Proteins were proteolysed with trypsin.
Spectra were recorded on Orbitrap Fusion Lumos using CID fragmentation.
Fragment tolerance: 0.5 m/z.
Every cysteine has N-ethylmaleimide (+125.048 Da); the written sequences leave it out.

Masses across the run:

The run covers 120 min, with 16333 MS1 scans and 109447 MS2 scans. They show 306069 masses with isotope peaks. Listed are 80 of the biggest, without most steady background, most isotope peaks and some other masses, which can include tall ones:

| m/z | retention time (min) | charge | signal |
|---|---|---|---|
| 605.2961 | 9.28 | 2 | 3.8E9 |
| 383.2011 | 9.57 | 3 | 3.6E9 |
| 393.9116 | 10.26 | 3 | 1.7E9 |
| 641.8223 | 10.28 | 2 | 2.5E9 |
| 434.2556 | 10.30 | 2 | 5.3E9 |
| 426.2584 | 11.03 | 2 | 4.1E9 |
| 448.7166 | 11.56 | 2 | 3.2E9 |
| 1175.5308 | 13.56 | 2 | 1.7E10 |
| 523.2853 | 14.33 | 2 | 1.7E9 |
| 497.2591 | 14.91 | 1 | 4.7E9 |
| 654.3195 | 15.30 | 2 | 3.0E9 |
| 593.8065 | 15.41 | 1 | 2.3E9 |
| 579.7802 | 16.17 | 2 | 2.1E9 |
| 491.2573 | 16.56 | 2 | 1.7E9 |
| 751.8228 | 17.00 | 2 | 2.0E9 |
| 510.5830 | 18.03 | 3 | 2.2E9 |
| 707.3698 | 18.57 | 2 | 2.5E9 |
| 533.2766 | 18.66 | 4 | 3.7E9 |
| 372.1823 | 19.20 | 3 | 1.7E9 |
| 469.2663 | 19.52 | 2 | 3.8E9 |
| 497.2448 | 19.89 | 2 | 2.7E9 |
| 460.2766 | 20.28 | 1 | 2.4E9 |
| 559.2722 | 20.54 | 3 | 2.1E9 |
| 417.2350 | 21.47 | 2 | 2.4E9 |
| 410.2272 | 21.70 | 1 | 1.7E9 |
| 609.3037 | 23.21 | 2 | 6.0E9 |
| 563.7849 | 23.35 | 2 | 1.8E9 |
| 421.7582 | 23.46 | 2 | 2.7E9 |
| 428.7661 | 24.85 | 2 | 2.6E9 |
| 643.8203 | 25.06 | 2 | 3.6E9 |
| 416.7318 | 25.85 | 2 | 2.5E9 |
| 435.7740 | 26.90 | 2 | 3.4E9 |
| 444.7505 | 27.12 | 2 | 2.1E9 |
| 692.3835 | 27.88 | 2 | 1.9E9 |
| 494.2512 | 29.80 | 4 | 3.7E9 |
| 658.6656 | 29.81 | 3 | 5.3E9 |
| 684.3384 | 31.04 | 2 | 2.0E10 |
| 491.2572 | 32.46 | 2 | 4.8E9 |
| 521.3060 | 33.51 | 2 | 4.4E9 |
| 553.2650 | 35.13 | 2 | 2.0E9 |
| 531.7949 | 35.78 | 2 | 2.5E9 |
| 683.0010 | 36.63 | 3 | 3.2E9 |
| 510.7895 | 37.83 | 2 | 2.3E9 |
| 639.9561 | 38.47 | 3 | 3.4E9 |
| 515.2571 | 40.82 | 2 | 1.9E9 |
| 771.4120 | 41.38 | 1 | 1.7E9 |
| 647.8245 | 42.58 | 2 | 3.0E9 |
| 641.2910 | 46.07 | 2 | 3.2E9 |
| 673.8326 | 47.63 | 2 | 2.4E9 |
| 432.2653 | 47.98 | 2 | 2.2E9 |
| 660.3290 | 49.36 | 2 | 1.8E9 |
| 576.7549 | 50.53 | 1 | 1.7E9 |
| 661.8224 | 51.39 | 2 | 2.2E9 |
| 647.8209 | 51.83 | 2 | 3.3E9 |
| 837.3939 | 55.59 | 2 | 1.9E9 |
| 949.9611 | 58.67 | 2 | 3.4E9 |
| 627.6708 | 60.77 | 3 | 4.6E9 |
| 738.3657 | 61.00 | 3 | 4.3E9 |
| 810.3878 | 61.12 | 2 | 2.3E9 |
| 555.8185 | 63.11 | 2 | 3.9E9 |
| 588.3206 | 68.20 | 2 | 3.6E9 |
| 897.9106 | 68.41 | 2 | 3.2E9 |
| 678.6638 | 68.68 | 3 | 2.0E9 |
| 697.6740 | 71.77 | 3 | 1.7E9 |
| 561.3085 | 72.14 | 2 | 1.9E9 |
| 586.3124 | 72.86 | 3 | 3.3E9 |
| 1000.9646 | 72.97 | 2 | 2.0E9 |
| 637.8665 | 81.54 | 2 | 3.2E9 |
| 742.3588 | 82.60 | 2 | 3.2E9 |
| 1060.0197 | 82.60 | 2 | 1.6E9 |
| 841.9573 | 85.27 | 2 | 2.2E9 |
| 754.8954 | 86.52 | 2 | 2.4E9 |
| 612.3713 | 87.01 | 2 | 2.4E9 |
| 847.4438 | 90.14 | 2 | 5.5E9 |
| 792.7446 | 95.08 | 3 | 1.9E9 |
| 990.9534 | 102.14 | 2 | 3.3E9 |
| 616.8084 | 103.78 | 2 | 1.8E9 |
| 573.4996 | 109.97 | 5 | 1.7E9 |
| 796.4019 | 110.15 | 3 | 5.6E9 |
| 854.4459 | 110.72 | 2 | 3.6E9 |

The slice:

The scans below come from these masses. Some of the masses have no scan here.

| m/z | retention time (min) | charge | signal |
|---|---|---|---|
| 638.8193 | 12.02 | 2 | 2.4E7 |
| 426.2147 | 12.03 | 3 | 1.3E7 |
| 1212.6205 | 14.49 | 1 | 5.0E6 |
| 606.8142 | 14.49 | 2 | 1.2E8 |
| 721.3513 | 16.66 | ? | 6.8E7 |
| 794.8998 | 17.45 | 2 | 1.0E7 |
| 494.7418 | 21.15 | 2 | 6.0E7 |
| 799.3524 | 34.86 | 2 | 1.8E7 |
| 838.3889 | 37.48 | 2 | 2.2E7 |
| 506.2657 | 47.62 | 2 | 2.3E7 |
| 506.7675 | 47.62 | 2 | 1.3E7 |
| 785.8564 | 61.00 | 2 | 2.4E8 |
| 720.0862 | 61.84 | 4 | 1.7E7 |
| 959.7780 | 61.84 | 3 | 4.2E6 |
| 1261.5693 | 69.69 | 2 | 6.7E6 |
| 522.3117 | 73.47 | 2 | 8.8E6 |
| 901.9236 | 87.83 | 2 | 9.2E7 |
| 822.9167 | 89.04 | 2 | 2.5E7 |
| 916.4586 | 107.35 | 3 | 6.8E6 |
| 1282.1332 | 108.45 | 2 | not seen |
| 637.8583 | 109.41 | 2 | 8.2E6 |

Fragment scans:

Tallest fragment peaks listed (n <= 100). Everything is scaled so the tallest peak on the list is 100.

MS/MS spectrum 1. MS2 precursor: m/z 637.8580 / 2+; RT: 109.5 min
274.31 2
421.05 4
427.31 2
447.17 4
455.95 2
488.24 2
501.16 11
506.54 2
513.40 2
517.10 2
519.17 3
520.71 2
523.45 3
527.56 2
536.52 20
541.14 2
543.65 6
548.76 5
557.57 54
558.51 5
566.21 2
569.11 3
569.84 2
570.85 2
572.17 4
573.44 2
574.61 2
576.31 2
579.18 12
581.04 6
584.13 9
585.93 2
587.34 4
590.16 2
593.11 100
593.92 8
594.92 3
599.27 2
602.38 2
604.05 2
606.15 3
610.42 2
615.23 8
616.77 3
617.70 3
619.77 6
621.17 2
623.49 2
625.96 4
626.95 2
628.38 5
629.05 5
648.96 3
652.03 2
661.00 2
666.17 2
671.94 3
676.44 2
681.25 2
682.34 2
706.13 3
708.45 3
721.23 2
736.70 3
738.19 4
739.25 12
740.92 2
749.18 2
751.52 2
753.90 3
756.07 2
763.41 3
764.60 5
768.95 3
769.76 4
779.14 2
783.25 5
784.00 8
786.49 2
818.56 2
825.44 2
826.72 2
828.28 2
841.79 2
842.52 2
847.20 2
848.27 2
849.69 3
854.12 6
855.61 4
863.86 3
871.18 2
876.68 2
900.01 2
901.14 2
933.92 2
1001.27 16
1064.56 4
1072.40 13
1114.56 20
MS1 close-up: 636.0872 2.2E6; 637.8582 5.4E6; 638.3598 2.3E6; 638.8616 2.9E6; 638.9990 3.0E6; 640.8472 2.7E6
Annotated peaks: y4+ (421.05) | y7+ +GID (706.13) | b5+ (569.11) | b7+ +GI (739.25) | b9+ +DF (1001.27) | b9++ (501.16) | b10+ +L (1114.56) | b10++ (557.57) | b11++ +A (593.11) | b7-H2O+ (721.23) | b11-H2O++ (584.13)
Sequence: RIADLGIDFLAA
Confidence in the match: 99%

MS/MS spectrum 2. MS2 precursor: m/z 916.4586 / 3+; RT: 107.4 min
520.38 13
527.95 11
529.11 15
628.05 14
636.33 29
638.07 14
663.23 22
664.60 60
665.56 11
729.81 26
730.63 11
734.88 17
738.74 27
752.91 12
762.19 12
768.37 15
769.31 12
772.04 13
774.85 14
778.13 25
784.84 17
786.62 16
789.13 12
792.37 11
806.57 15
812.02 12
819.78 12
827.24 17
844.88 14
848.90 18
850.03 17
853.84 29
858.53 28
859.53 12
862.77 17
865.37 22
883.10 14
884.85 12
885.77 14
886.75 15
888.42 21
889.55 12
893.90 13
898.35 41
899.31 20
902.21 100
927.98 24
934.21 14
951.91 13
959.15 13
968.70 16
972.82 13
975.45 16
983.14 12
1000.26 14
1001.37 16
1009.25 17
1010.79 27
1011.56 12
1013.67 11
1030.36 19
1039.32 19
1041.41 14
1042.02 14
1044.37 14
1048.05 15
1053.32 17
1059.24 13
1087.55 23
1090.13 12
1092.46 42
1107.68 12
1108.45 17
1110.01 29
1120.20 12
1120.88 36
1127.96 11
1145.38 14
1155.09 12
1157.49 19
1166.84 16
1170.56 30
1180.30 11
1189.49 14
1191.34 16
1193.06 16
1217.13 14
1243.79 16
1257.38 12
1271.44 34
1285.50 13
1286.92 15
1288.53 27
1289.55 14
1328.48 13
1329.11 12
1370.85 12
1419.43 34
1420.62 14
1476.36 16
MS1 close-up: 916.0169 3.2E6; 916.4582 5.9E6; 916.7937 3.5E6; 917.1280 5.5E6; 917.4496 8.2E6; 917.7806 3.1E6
Annotated peaks: y4+ (529.11) | y7+ +PFE (902.21) | y8+ +Q (1030.36) | y9+ +G (1087.55) | y11+ +PS (1271.44) | y12+ +G (1328.48) | y12++ (664.60) | y20++ (1120.88) | b11+ (1288.53) | b12+ +M (1419.43) | b13++ +G (738.74) | b20++ (1110.01) | b23++ +IQI (1286.92) | b11+ M+1 (1289.55) | b12+ M+1 (1420.62)
Sequence: VNMYQSLHTTLMGPSGQPFEIQIR
Confidence in the match: 99%

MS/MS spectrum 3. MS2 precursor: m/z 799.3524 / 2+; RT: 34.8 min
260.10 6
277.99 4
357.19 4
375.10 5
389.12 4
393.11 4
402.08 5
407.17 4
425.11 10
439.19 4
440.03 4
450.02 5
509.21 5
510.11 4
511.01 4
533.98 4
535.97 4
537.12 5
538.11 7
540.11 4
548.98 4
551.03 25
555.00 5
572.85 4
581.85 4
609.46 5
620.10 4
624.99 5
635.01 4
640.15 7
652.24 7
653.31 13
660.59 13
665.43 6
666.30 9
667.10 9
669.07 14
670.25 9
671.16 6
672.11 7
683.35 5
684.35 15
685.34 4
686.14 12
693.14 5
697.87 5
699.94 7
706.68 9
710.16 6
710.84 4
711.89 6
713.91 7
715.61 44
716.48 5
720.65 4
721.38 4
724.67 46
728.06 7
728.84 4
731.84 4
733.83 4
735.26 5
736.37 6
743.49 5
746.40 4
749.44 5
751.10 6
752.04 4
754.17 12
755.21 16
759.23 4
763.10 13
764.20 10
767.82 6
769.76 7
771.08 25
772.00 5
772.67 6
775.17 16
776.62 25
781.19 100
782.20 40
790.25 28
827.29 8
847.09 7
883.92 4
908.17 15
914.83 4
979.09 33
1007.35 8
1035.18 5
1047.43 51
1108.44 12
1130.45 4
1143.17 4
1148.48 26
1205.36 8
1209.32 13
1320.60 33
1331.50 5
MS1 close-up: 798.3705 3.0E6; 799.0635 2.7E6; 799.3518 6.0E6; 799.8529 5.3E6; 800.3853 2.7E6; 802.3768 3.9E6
Annotated peaks: y2+ +QM (277.99) | y3+ +D (393.11) | y4+ +G (450.02) | y5+ +T (551.03) | y7+ +GY (771.08) | y8+ +H (908.17) | y9+ +V (1007.35) | y10+ +T (1108.44) | y11+ +T (1209.32) | b4+ (389.12) | b8+ (827.29) | b10+ +GY (1047.43) | b11+ +T (1148.48) | b12+ +G (1205.36) | b13+ +D (1320.60) | b14++ +Q (724.67) | y3-H2O+ (375.10) | y7-NH3+ (754.17) | b11-H2O+ (1130.45) | p-H2O++ (790.25) | y7+ M+1 (772.00)
Sequence: VGTMTTVHGYTGDQM
Confidence in the match: 99%

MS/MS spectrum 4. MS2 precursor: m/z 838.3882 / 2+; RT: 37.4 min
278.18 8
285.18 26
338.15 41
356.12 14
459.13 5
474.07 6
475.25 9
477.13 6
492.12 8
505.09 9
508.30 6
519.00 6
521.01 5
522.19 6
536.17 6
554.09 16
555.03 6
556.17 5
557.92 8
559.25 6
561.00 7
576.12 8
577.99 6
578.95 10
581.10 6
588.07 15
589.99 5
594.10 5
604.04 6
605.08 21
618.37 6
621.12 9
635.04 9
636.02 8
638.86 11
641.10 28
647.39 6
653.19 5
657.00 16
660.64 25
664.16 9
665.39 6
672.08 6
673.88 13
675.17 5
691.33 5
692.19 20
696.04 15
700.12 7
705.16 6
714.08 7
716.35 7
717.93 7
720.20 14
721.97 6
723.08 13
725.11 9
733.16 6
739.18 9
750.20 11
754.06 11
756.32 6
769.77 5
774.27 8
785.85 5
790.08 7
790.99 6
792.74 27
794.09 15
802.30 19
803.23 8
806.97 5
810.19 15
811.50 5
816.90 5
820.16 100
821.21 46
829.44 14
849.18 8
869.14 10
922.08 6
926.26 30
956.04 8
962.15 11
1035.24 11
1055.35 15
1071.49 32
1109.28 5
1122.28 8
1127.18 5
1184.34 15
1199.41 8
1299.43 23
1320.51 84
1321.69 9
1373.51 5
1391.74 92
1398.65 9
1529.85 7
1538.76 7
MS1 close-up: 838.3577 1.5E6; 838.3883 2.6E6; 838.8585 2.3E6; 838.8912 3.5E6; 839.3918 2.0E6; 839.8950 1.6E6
Annotated peaks: y4+ (477.13) | y5+ +Q (605.08) | y6+ +D (720.20) | y7+ +E (849.18) | y8+ +L (962.15) | y11+ +PNF (1320.51) | y12+ +A (1391.74) | y13+ +F (1538.76) | y13++ (769.77) | b2+ +HF (285.18) | b3+ +A (356.12) | b9+ (1071.49) | b10+ +Q (1199.41) | y4-H2O+ (459.13) | y12-H2O+ (1373.51) | b3-H2O+ (338.15) | p-H2O++ (829.44) | y11+ M+1 (1321.69)
Sequence: HFAPNFLEDQSNEK
Confidence in the match: 99%

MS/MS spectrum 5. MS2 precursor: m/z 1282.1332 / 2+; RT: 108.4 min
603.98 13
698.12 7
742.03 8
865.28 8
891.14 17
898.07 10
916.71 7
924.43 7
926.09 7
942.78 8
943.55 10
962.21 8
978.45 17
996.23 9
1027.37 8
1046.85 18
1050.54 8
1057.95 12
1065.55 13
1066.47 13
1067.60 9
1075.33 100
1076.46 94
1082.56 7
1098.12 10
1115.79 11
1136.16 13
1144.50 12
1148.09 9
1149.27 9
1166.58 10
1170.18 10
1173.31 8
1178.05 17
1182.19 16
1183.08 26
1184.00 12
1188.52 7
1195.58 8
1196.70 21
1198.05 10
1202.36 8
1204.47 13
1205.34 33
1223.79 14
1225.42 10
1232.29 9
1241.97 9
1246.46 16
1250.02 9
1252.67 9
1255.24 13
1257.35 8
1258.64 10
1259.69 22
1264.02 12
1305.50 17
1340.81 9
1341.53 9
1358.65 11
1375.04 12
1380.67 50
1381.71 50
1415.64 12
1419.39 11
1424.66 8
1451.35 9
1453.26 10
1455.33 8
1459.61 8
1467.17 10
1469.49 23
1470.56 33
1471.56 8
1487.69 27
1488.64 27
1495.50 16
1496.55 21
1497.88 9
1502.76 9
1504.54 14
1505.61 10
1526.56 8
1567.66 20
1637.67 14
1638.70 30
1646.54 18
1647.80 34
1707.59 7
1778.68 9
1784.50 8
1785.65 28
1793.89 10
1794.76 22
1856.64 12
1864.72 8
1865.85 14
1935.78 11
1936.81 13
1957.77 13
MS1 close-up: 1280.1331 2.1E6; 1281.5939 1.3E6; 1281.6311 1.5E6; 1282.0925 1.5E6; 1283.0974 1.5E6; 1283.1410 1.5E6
Annotated peaks: y9+ (891.14) | y10+ +S (978.45) | y11+ +P (1075.33) | y12+ +E (1204.47) | y13+ +T (1305.50) | y15+ +CL (1646.54) | y16+ +F (1793.89) | y17+ +A (1864.72) | y18+ +A (1935.78) | y23++ (1196.70) | b8+ (698.12) | b11+ +AFC (1144.50) | b12+ +L (1257.35) | b13+ +T (1358.65) | b14+ +E (1487.69) | b13-NH3+ (1341.53) | b14-H2O+ (1469.49) | b14-NH3+ (1470.56) | b15-NH3+ (1567.66) | a14+ (1459.61) | b14-NH3+ M+1 (1471.56) | b14+ M+1 (1488.64) | y18+ M+1 (1936.81)
Sequence: VASGQALAAFCLTEPSSGSDVASIR as its M+1 isotope
Confidence in the match: 99%

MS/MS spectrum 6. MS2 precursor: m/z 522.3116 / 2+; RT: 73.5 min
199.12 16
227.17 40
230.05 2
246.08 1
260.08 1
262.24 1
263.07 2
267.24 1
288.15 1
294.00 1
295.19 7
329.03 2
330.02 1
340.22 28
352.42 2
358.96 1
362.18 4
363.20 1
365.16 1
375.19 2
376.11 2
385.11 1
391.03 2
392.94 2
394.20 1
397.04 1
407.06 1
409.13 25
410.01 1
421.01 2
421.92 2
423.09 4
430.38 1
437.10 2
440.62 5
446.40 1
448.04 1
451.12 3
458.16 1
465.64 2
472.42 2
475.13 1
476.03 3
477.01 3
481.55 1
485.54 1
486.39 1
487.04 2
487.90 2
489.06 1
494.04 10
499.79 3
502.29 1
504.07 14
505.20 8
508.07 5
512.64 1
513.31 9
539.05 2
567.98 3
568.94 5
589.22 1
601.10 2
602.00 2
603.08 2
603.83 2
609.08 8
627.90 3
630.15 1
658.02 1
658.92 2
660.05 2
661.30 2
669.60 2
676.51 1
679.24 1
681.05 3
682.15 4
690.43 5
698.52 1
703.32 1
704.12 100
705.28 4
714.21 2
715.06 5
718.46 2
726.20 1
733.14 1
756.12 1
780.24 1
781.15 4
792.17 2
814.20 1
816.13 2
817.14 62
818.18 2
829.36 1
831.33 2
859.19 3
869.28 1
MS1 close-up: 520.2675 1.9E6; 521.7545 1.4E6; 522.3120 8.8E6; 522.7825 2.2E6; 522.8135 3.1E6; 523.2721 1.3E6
Annotated peaks: none made
Sequence: no peptide assigned

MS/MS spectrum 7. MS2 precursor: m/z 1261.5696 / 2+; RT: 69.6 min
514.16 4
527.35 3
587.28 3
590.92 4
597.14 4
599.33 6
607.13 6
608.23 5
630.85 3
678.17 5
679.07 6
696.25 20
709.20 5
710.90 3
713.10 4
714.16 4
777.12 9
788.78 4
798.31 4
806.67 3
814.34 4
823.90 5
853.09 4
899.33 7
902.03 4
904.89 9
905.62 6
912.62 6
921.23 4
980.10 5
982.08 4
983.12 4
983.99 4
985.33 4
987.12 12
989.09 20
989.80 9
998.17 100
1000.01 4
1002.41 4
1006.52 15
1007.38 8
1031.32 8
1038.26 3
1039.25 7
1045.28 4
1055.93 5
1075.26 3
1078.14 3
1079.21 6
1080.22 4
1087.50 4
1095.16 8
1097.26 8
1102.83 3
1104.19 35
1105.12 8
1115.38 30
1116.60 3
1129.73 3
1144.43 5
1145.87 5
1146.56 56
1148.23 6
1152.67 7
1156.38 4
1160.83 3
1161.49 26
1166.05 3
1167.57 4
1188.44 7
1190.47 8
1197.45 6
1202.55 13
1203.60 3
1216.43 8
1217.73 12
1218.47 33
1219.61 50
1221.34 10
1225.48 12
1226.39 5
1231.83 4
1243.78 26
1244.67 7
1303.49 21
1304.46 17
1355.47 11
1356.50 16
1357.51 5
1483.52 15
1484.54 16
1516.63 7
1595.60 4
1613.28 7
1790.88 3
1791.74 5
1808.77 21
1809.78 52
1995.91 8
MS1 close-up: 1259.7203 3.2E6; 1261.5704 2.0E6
Annotated peaks: y5+ (607.13) | y6+ +A (678.17) | y9+ +LTN[Deamidated] (1007.38) | y11+ +PD (1219.61) | y12+ +H (1356.50) | y14+ +GA (1484.54) | y17+ +PVE (1809.78) | y18+ +W (1995.91) | y18++ (998.17) | y19++ +D (1055.93) | y20++ +P (1104.19) | y21++ +N (1161.49) | b6+ (713.10) | b9+ +PVE (1038.26) | b12+ +GAH (1303.49) | y11-NH3+ (1202.55) | y15-H2O+ (1595.60) | y17-H2O+ (1791.74) | b6-NH3+ (696.25) | y11-NH3+ M+1 (1203.60) | b12+ M+1 (1304.46) | y12+ M+1 (1357.51)
Sequence: AENPDWPVEGAHPDLTN[Deamidated]AEEMAK
Confidence in the match: 80%
Lower-ranked matches: AENPDWPVEGAHPDLTNAEEMAK as its M+1 isotope (prob. 5%)
A deamidated peptide is hard to tell from a heavier isotope of the unmodified one.

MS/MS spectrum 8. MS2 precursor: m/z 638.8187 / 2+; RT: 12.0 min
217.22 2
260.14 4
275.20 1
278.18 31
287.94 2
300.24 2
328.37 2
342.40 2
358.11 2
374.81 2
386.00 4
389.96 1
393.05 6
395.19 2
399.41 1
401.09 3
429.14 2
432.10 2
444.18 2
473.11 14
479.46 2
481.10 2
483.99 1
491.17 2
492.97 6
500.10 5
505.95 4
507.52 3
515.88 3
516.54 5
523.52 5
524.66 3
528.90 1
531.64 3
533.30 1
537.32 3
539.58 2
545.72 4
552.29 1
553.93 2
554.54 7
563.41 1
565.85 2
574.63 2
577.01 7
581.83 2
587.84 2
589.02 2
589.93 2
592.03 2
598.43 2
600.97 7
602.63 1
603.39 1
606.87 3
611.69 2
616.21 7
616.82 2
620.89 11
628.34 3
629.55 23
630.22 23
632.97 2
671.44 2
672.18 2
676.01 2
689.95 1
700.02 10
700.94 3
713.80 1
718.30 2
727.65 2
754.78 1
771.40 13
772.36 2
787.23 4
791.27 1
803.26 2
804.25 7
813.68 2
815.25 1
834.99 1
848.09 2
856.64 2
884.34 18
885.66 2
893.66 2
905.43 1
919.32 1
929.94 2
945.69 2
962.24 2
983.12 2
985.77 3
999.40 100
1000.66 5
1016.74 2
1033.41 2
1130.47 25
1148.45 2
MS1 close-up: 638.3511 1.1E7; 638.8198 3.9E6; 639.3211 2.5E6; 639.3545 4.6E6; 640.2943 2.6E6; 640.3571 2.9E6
Annotated peaks: y2+ +MK (278.18) | y3+ +D (393.05) | y4+ +L (505.95) | y7+ +QVA (804.25) | b3+ +SRN (358.11) | b4+ +D (473.11) | b6+ +QV (700.02) | b7+ +A (771.40) | b8+ +L (884.34) | b9+ +D (999.40) | b10+ +M (1130.47) | y7-NH3+ (787.23) | a6+ (672.18) | p-H2O++ (629.55) | b6+ M+1 (700.94) | b7+ M+1 (772.36)
Sequence: SRNDQVALDMK
Confidence in the match: 99%

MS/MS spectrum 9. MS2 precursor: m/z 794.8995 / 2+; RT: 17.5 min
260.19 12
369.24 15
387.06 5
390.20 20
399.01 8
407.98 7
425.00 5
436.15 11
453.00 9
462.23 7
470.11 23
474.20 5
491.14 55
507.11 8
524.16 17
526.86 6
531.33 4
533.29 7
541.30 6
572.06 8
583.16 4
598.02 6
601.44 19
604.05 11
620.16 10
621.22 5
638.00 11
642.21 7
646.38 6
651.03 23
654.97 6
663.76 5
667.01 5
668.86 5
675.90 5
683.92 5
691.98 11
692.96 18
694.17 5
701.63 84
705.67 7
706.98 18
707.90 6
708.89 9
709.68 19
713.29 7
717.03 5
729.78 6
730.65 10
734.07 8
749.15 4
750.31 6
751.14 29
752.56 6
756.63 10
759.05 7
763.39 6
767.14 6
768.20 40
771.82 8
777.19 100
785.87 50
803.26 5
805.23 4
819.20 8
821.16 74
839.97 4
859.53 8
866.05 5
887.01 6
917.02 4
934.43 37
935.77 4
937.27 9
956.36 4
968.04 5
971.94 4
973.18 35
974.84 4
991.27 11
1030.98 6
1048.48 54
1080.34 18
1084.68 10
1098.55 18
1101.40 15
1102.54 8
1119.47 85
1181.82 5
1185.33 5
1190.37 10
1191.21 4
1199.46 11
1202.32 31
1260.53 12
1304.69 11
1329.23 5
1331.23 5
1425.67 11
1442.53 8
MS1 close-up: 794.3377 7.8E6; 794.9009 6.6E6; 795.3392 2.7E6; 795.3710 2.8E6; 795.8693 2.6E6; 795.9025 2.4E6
Annotated peaks: y2+ +IK (260.19) | y4+ +SD (462.23) | y5+ +A (533.29) | y6+ +S (620.16) | y8+ +NS (821.16) | y9+ +I (934.43) | y10+ +N (1048.48) | y11+ +A (1119.47) | y12+ +A (1190.37) | y13+ +N (1304.69) | y14++ +N (709.68) | b4+ (399.01) | b5+ +A (470.11) | b6+ +A (541.30) | b8+ +NI (768.20) | b15+ (1442.53) | y8-H2O+ (803.26) | y11-H2O+ (1101.40) | b5-NH3+ (453.00) | b6-NH3+ (524.16) | b7-NH3+ (638.00) | b8-H2O+ (750.31) | b8-NH3+ (751.14) | b15-NH3+ (1425.67) | p-H2O++ (785.87) | y6+ M+1 (621.22) | y12+ M+1 (1191.21)
Sequence: VANNAANINSSASDIK
Confidence in the match: 99%

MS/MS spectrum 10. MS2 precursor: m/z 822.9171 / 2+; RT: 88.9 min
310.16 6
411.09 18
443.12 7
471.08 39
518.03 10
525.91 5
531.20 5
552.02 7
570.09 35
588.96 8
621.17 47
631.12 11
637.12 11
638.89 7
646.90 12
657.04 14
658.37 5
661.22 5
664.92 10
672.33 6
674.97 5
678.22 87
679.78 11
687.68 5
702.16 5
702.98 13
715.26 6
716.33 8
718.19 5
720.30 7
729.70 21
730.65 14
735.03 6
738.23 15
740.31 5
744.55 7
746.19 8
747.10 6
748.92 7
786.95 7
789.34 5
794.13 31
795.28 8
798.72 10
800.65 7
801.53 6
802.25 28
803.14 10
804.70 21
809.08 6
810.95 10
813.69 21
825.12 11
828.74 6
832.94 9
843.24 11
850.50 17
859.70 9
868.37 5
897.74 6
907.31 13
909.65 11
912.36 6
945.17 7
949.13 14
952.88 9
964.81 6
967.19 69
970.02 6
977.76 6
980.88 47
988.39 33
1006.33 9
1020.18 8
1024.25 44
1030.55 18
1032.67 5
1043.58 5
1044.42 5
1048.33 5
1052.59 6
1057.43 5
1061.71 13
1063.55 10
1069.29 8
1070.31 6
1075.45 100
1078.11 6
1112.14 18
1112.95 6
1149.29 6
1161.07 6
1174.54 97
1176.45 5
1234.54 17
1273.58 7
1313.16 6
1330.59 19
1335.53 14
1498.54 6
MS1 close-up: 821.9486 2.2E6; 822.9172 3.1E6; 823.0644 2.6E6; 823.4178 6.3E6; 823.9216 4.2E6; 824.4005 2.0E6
Annotated peaks: y2+ +YK (310.16) | y3+ +T (411.09) | y5+ +PI (621.17) | y6+ +G (678.22) | y8+ +YF (988.39) | y9+ +S (1075.45) | y10+ +V (1174.54) | y11+ +V (1273.58) | y12+ +G (1330.59) | y13++ +Q (729.70) | b5+ (471.08) | b6+ +V (570.09) | b9+ +SYF (967.19) | b10+ +G (1024.25) | b12+ +PI (1234.54) | b13+ +T (1335.53) | b14+ +Y (1498.54) | y6-NH3+ (661.22) | y9-H2O+ (1057.43) | b8-H2O+ (802.25) | b10-H2O+ (1006.33) | a5+ (443.12) | p-H2O++ (813.69) | b8-H2O+ M+1 (803.14)
Sequence: DAQGVVSYFGPITYK
Confidence in the match: 99%

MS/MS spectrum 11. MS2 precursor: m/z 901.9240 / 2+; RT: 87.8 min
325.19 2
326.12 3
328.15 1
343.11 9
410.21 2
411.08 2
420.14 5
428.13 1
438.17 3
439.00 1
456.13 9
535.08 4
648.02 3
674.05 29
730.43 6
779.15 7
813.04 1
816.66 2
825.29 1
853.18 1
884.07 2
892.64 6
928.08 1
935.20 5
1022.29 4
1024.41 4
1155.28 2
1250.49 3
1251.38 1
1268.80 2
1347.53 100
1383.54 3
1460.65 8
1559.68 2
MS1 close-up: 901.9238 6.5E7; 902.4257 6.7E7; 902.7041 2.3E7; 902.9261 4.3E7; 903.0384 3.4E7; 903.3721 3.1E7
Annotated peaks: y4+ (420.14) | y5+ +D (535.08) | y7+ +ML (779.15) | y10+ +SGV (1022.29) | y12+ +PC (1347.53) | y12++ (674.05) | y13+ +L (1460.65) | b3+ +QDV (343.11) | b4+ +L (456.13) | b9+ (1024.41) | b12+ +MLD (1383.54) | b3-H2O+ (325.19) | b3-NH3+ (326.12) | b4-H2O+ (438.17)
Sequence: QDVLPCSGVMLDGTSR
Confidence in the match: 99%

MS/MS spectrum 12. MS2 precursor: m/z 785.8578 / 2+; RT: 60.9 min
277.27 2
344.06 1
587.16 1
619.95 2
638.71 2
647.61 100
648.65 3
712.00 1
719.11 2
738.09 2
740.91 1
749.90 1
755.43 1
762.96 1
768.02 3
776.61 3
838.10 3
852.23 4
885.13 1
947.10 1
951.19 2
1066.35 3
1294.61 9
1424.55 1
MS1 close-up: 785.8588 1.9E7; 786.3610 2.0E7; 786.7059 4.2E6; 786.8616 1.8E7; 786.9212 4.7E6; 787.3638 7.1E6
Annotated peaks: y7+ (852.23) | y8+ +V (951.19) | y9+ +D (1066.35) | y11+ +PM (1294.61) | y11++ (647.61) | b6+ (719.11) | p-H2O++ (776.61)
Sequence: FEPMDVNGEEIYK
Confidence in the match: 99%

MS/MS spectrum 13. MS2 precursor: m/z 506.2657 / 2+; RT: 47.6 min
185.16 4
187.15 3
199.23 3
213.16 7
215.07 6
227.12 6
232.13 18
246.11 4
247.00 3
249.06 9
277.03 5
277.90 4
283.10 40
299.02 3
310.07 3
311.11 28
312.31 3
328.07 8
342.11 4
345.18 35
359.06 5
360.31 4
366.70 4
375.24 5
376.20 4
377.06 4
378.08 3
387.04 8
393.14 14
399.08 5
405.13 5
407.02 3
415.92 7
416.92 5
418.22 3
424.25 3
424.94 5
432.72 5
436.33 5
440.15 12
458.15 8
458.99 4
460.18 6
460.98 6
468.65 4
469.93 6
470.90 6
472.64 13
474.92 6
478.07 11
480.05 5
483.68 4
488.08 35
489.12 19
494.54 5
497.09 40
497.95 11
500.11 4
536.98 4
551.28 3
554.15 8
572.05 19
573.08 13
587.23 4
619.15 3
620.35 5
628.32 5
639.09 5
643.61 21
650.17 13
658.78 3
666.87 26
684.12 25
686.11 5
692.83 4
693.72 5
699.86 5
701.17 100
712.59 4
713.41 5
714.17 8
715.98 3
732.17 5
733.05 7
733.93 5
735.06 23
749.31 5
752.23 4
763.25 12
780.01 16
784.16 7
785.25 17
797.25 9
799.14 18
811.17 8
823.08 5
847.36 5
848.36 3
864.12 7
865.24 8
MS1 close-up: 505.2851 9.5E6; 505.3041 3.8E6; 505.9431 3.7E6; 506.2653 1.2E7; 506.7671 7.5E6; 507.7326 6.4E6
Annotated peaks: y2+ +GR (232.13) | y3+ +L (345.18) | y4+ +I (458.15) | y5+ +N (572.05) | y6+ +E (701.17) | b2+ +FY (311.11) | b3+ +E (440.15) | b4+ +N (554.15) | b5-NH3+ (650.17) | b6-NH3+ (763.25) | a2+ (283.10) | p-H2O++ (497.09)
Sequence: FYENILGR
Confidence in the match: 99%

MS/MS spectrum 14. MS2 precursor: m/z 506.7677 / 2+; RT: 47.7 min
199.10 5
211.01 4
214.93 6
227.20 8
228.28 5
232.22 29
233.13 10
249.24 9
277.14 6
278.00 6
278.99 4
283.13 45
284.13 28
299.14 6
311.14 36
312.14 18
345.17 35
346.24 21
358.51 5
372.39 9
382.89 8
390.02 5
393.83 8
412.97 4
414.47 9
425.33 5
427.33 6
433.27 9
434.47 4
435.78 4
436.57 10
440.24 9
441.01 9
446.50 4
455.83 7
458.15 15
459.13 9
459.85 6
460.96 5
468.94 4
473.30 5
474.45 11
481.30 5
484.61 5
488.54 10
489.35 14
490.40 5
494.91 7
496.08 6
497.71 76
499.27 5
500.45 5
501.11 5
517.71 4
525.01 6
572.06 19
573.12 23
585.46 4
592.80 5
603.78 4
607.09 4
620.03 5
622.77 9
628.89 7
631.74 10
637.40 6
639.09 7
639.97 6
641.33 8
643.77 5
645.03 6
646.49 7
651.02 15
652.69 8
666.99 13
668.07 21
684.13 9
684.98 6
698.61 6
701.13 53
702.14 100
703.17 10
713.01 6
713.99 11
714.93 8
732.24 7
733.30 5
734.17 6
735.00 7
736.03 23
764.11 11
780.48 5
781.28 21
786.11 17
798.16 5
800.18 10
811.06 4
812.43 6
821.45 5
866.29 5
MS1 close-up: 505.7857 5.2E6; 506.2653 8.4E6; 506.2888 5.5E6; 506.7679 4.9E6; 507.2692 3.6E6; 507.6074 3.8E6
Annotated peaks: y2+ +GR (232.22) | y3+ +L (345.17) | y4+ +I (458.15) | y5+ +N (572.06) | y6+ +E (701.13) | b2+ +FY (311.14) | b5+ +ENI (666.99) | a2+ (283.13)
Sequence: FYENILGR as its M+1 isotope
Confidence in the match: 95%

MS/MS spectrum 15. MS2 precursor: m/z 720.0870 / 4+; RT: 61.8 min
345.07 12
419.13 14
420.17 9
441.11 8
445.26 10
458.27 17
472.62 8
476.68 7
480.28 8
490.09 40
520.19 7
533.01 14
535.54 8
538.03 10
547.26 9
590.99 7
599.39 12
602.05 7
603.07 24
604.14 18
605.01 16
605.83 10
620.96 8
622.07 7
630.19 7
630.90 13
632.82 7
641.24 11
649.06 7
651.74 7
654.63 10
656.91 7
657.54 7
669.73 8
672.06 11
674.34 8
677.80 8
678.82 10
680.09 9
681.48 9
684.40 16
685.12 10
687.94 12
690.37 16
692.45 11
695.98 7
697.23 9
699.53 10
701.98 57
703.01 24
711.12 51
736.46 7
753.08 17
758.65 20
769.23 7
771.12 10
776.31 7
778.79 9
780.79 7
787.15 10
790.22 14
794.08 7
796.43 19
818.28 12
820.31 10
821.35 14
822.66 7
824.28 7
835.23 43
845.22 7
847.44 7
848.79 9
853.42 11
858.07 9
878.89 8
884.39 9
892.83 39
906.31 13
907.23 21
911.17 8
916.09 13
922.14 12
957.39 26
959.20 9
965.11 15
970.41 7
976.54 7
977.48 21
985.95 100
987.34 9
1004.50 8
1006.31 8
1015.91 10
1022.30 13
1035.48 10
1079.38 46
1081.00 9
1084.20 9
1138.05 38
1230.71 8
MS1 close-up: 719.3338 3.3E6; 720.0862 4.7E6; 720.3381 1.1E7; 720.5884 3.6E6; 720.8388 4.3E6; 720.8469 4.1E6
Annotated peaks: y3+ +LMR (419.13) | y4+ +A (490.09) | y5+ +I (603.07) | y7+ +ED (847.44) | y14++ (835.23) | y15++ +D (892.83) | y16++ +E (957.39) | y17++ +G (985.95) | y17+++ (657.54) | y18++ +V (1035.48) | y19++ +S (1079.38) | y21+++ +GI (776.31) | b10+ (907.23) | b12++ +GE (547.26) | b17++ (780.79) | b20++ +QCN (1015.91) | b22++ +ED (1138.05) | b9-H2O+ (790.22)
Sequence: IGATHAGISVGEDGASHQCNEDIALMR
Confidence in the match: 99%

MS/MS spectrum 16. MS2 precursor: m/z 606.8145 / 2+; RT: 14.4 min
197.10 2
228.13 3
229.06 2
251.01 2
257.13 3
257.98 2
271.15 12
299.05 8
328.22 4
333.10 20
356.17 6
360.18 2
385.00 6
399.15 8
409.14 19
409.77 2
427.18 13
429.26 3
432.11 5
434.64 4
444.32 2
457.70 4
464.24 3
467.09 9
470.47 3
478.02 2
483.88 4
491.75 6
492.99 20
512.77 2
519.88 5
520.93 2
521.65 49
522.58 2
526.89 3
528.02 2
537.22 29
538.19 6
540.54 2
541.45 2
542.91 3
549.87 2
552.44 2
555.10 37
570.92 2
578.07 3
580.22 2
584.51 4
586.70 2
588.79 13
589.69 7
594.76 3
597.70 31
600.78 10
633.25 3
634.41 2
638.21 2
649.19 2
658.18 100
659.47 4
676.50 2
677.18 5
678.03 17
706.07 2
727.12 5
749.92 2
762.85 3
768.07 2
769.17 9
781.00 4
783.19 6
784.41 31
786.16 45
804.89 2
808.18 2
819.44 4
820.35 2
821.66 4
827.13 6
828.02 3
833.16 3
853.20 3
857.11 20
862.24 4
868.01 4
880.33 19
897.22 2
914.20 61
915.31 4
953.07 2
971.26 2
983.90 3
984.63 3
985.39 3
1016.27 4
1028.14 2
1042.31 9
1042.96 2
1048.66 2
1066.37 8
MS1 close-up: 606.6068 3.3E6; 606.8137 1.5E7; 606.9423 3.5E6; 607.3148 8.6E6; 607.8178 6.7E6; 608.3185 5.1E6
Annotated peaks: y3+ +GEK (333.10) | y4+ +V (432.11) | y6+ +PE (658.18) | y7+ +Q (786.16) | y8+ +A (857.11) | y9+ +G (914.20) | y10+ +A (985.39) | y10++ (492.99) | y11+ +G (1042.31) | y11++ (521.65) | b3+ +GLG (228.13) | b4+ +A (299.05) | b5+ +G (356.17) | b6+ +A (427.18) | b7+ +Q (555.10) | b10+ +PEV (880.33) | b12+ +GE (1066.37) | y7-NH3+ (769.17) | b6-H2O+ (409.14) | b7-H2O+ (537.22) | b10-H2O+ (862.24) | a4+ (271.15) | p-H2O++ (597.70) | y9+ M+1 (915.31)
Sequence: GLGAGAQPEVGEK
Confidence in the match: 99%

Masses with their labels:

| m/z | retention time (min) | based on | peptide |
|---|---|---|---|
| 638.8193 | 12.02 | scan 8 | SRNDQVALDMK |
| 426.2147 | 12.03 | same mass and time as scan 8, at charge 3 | SRNDQVALDMK |
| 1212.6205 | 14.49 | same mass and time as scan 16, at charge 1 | GLGAGAQPEVGEK |
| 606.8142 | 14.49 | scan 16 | GLGAGAQPEVGEK |
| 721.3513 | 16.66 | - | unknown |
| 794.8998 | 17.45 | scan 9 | VANNAANINSSASDIK |
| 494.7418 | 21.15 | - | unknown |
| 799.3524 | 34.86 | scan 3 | VGTMTTVHGYTGDQM |
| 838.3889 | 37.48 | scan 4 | HFAPNFLEDQSNEK |
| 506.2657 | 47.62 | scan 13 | FYENILGR |
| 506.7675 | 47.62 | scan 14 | FYENILGR as its M+1 isotope |
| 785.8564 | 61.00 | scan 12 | FEPMDVNGEEIYK |
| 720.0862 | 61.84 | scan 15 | IGATHAGISVGEDGASHQCNEDIALMR |
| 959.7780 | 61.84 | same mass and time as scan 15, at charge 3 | IGATHAGISVGEDGASHQCNEDIALMR |
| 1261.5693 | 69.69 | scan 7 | AENPDWPVEGAHPDLTN[Deamidated]AEEMAK (uncertain) |
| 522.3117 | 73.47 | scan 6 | unknown |
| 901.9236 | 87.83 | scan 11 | QDVLPCSGVMLDGTSR |
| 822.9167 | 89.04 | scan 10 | DAQGVVSYFGPITYK |
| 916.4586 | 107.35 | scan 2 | VNMYQSLHTTLMGPSGQPFEIQIR |
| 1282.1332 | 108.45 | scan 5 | VASGQALAAFCLTEPSSGSDVASIR as its M+1 isotope |
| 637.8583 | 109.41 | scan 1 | RIADLGIDFLAA |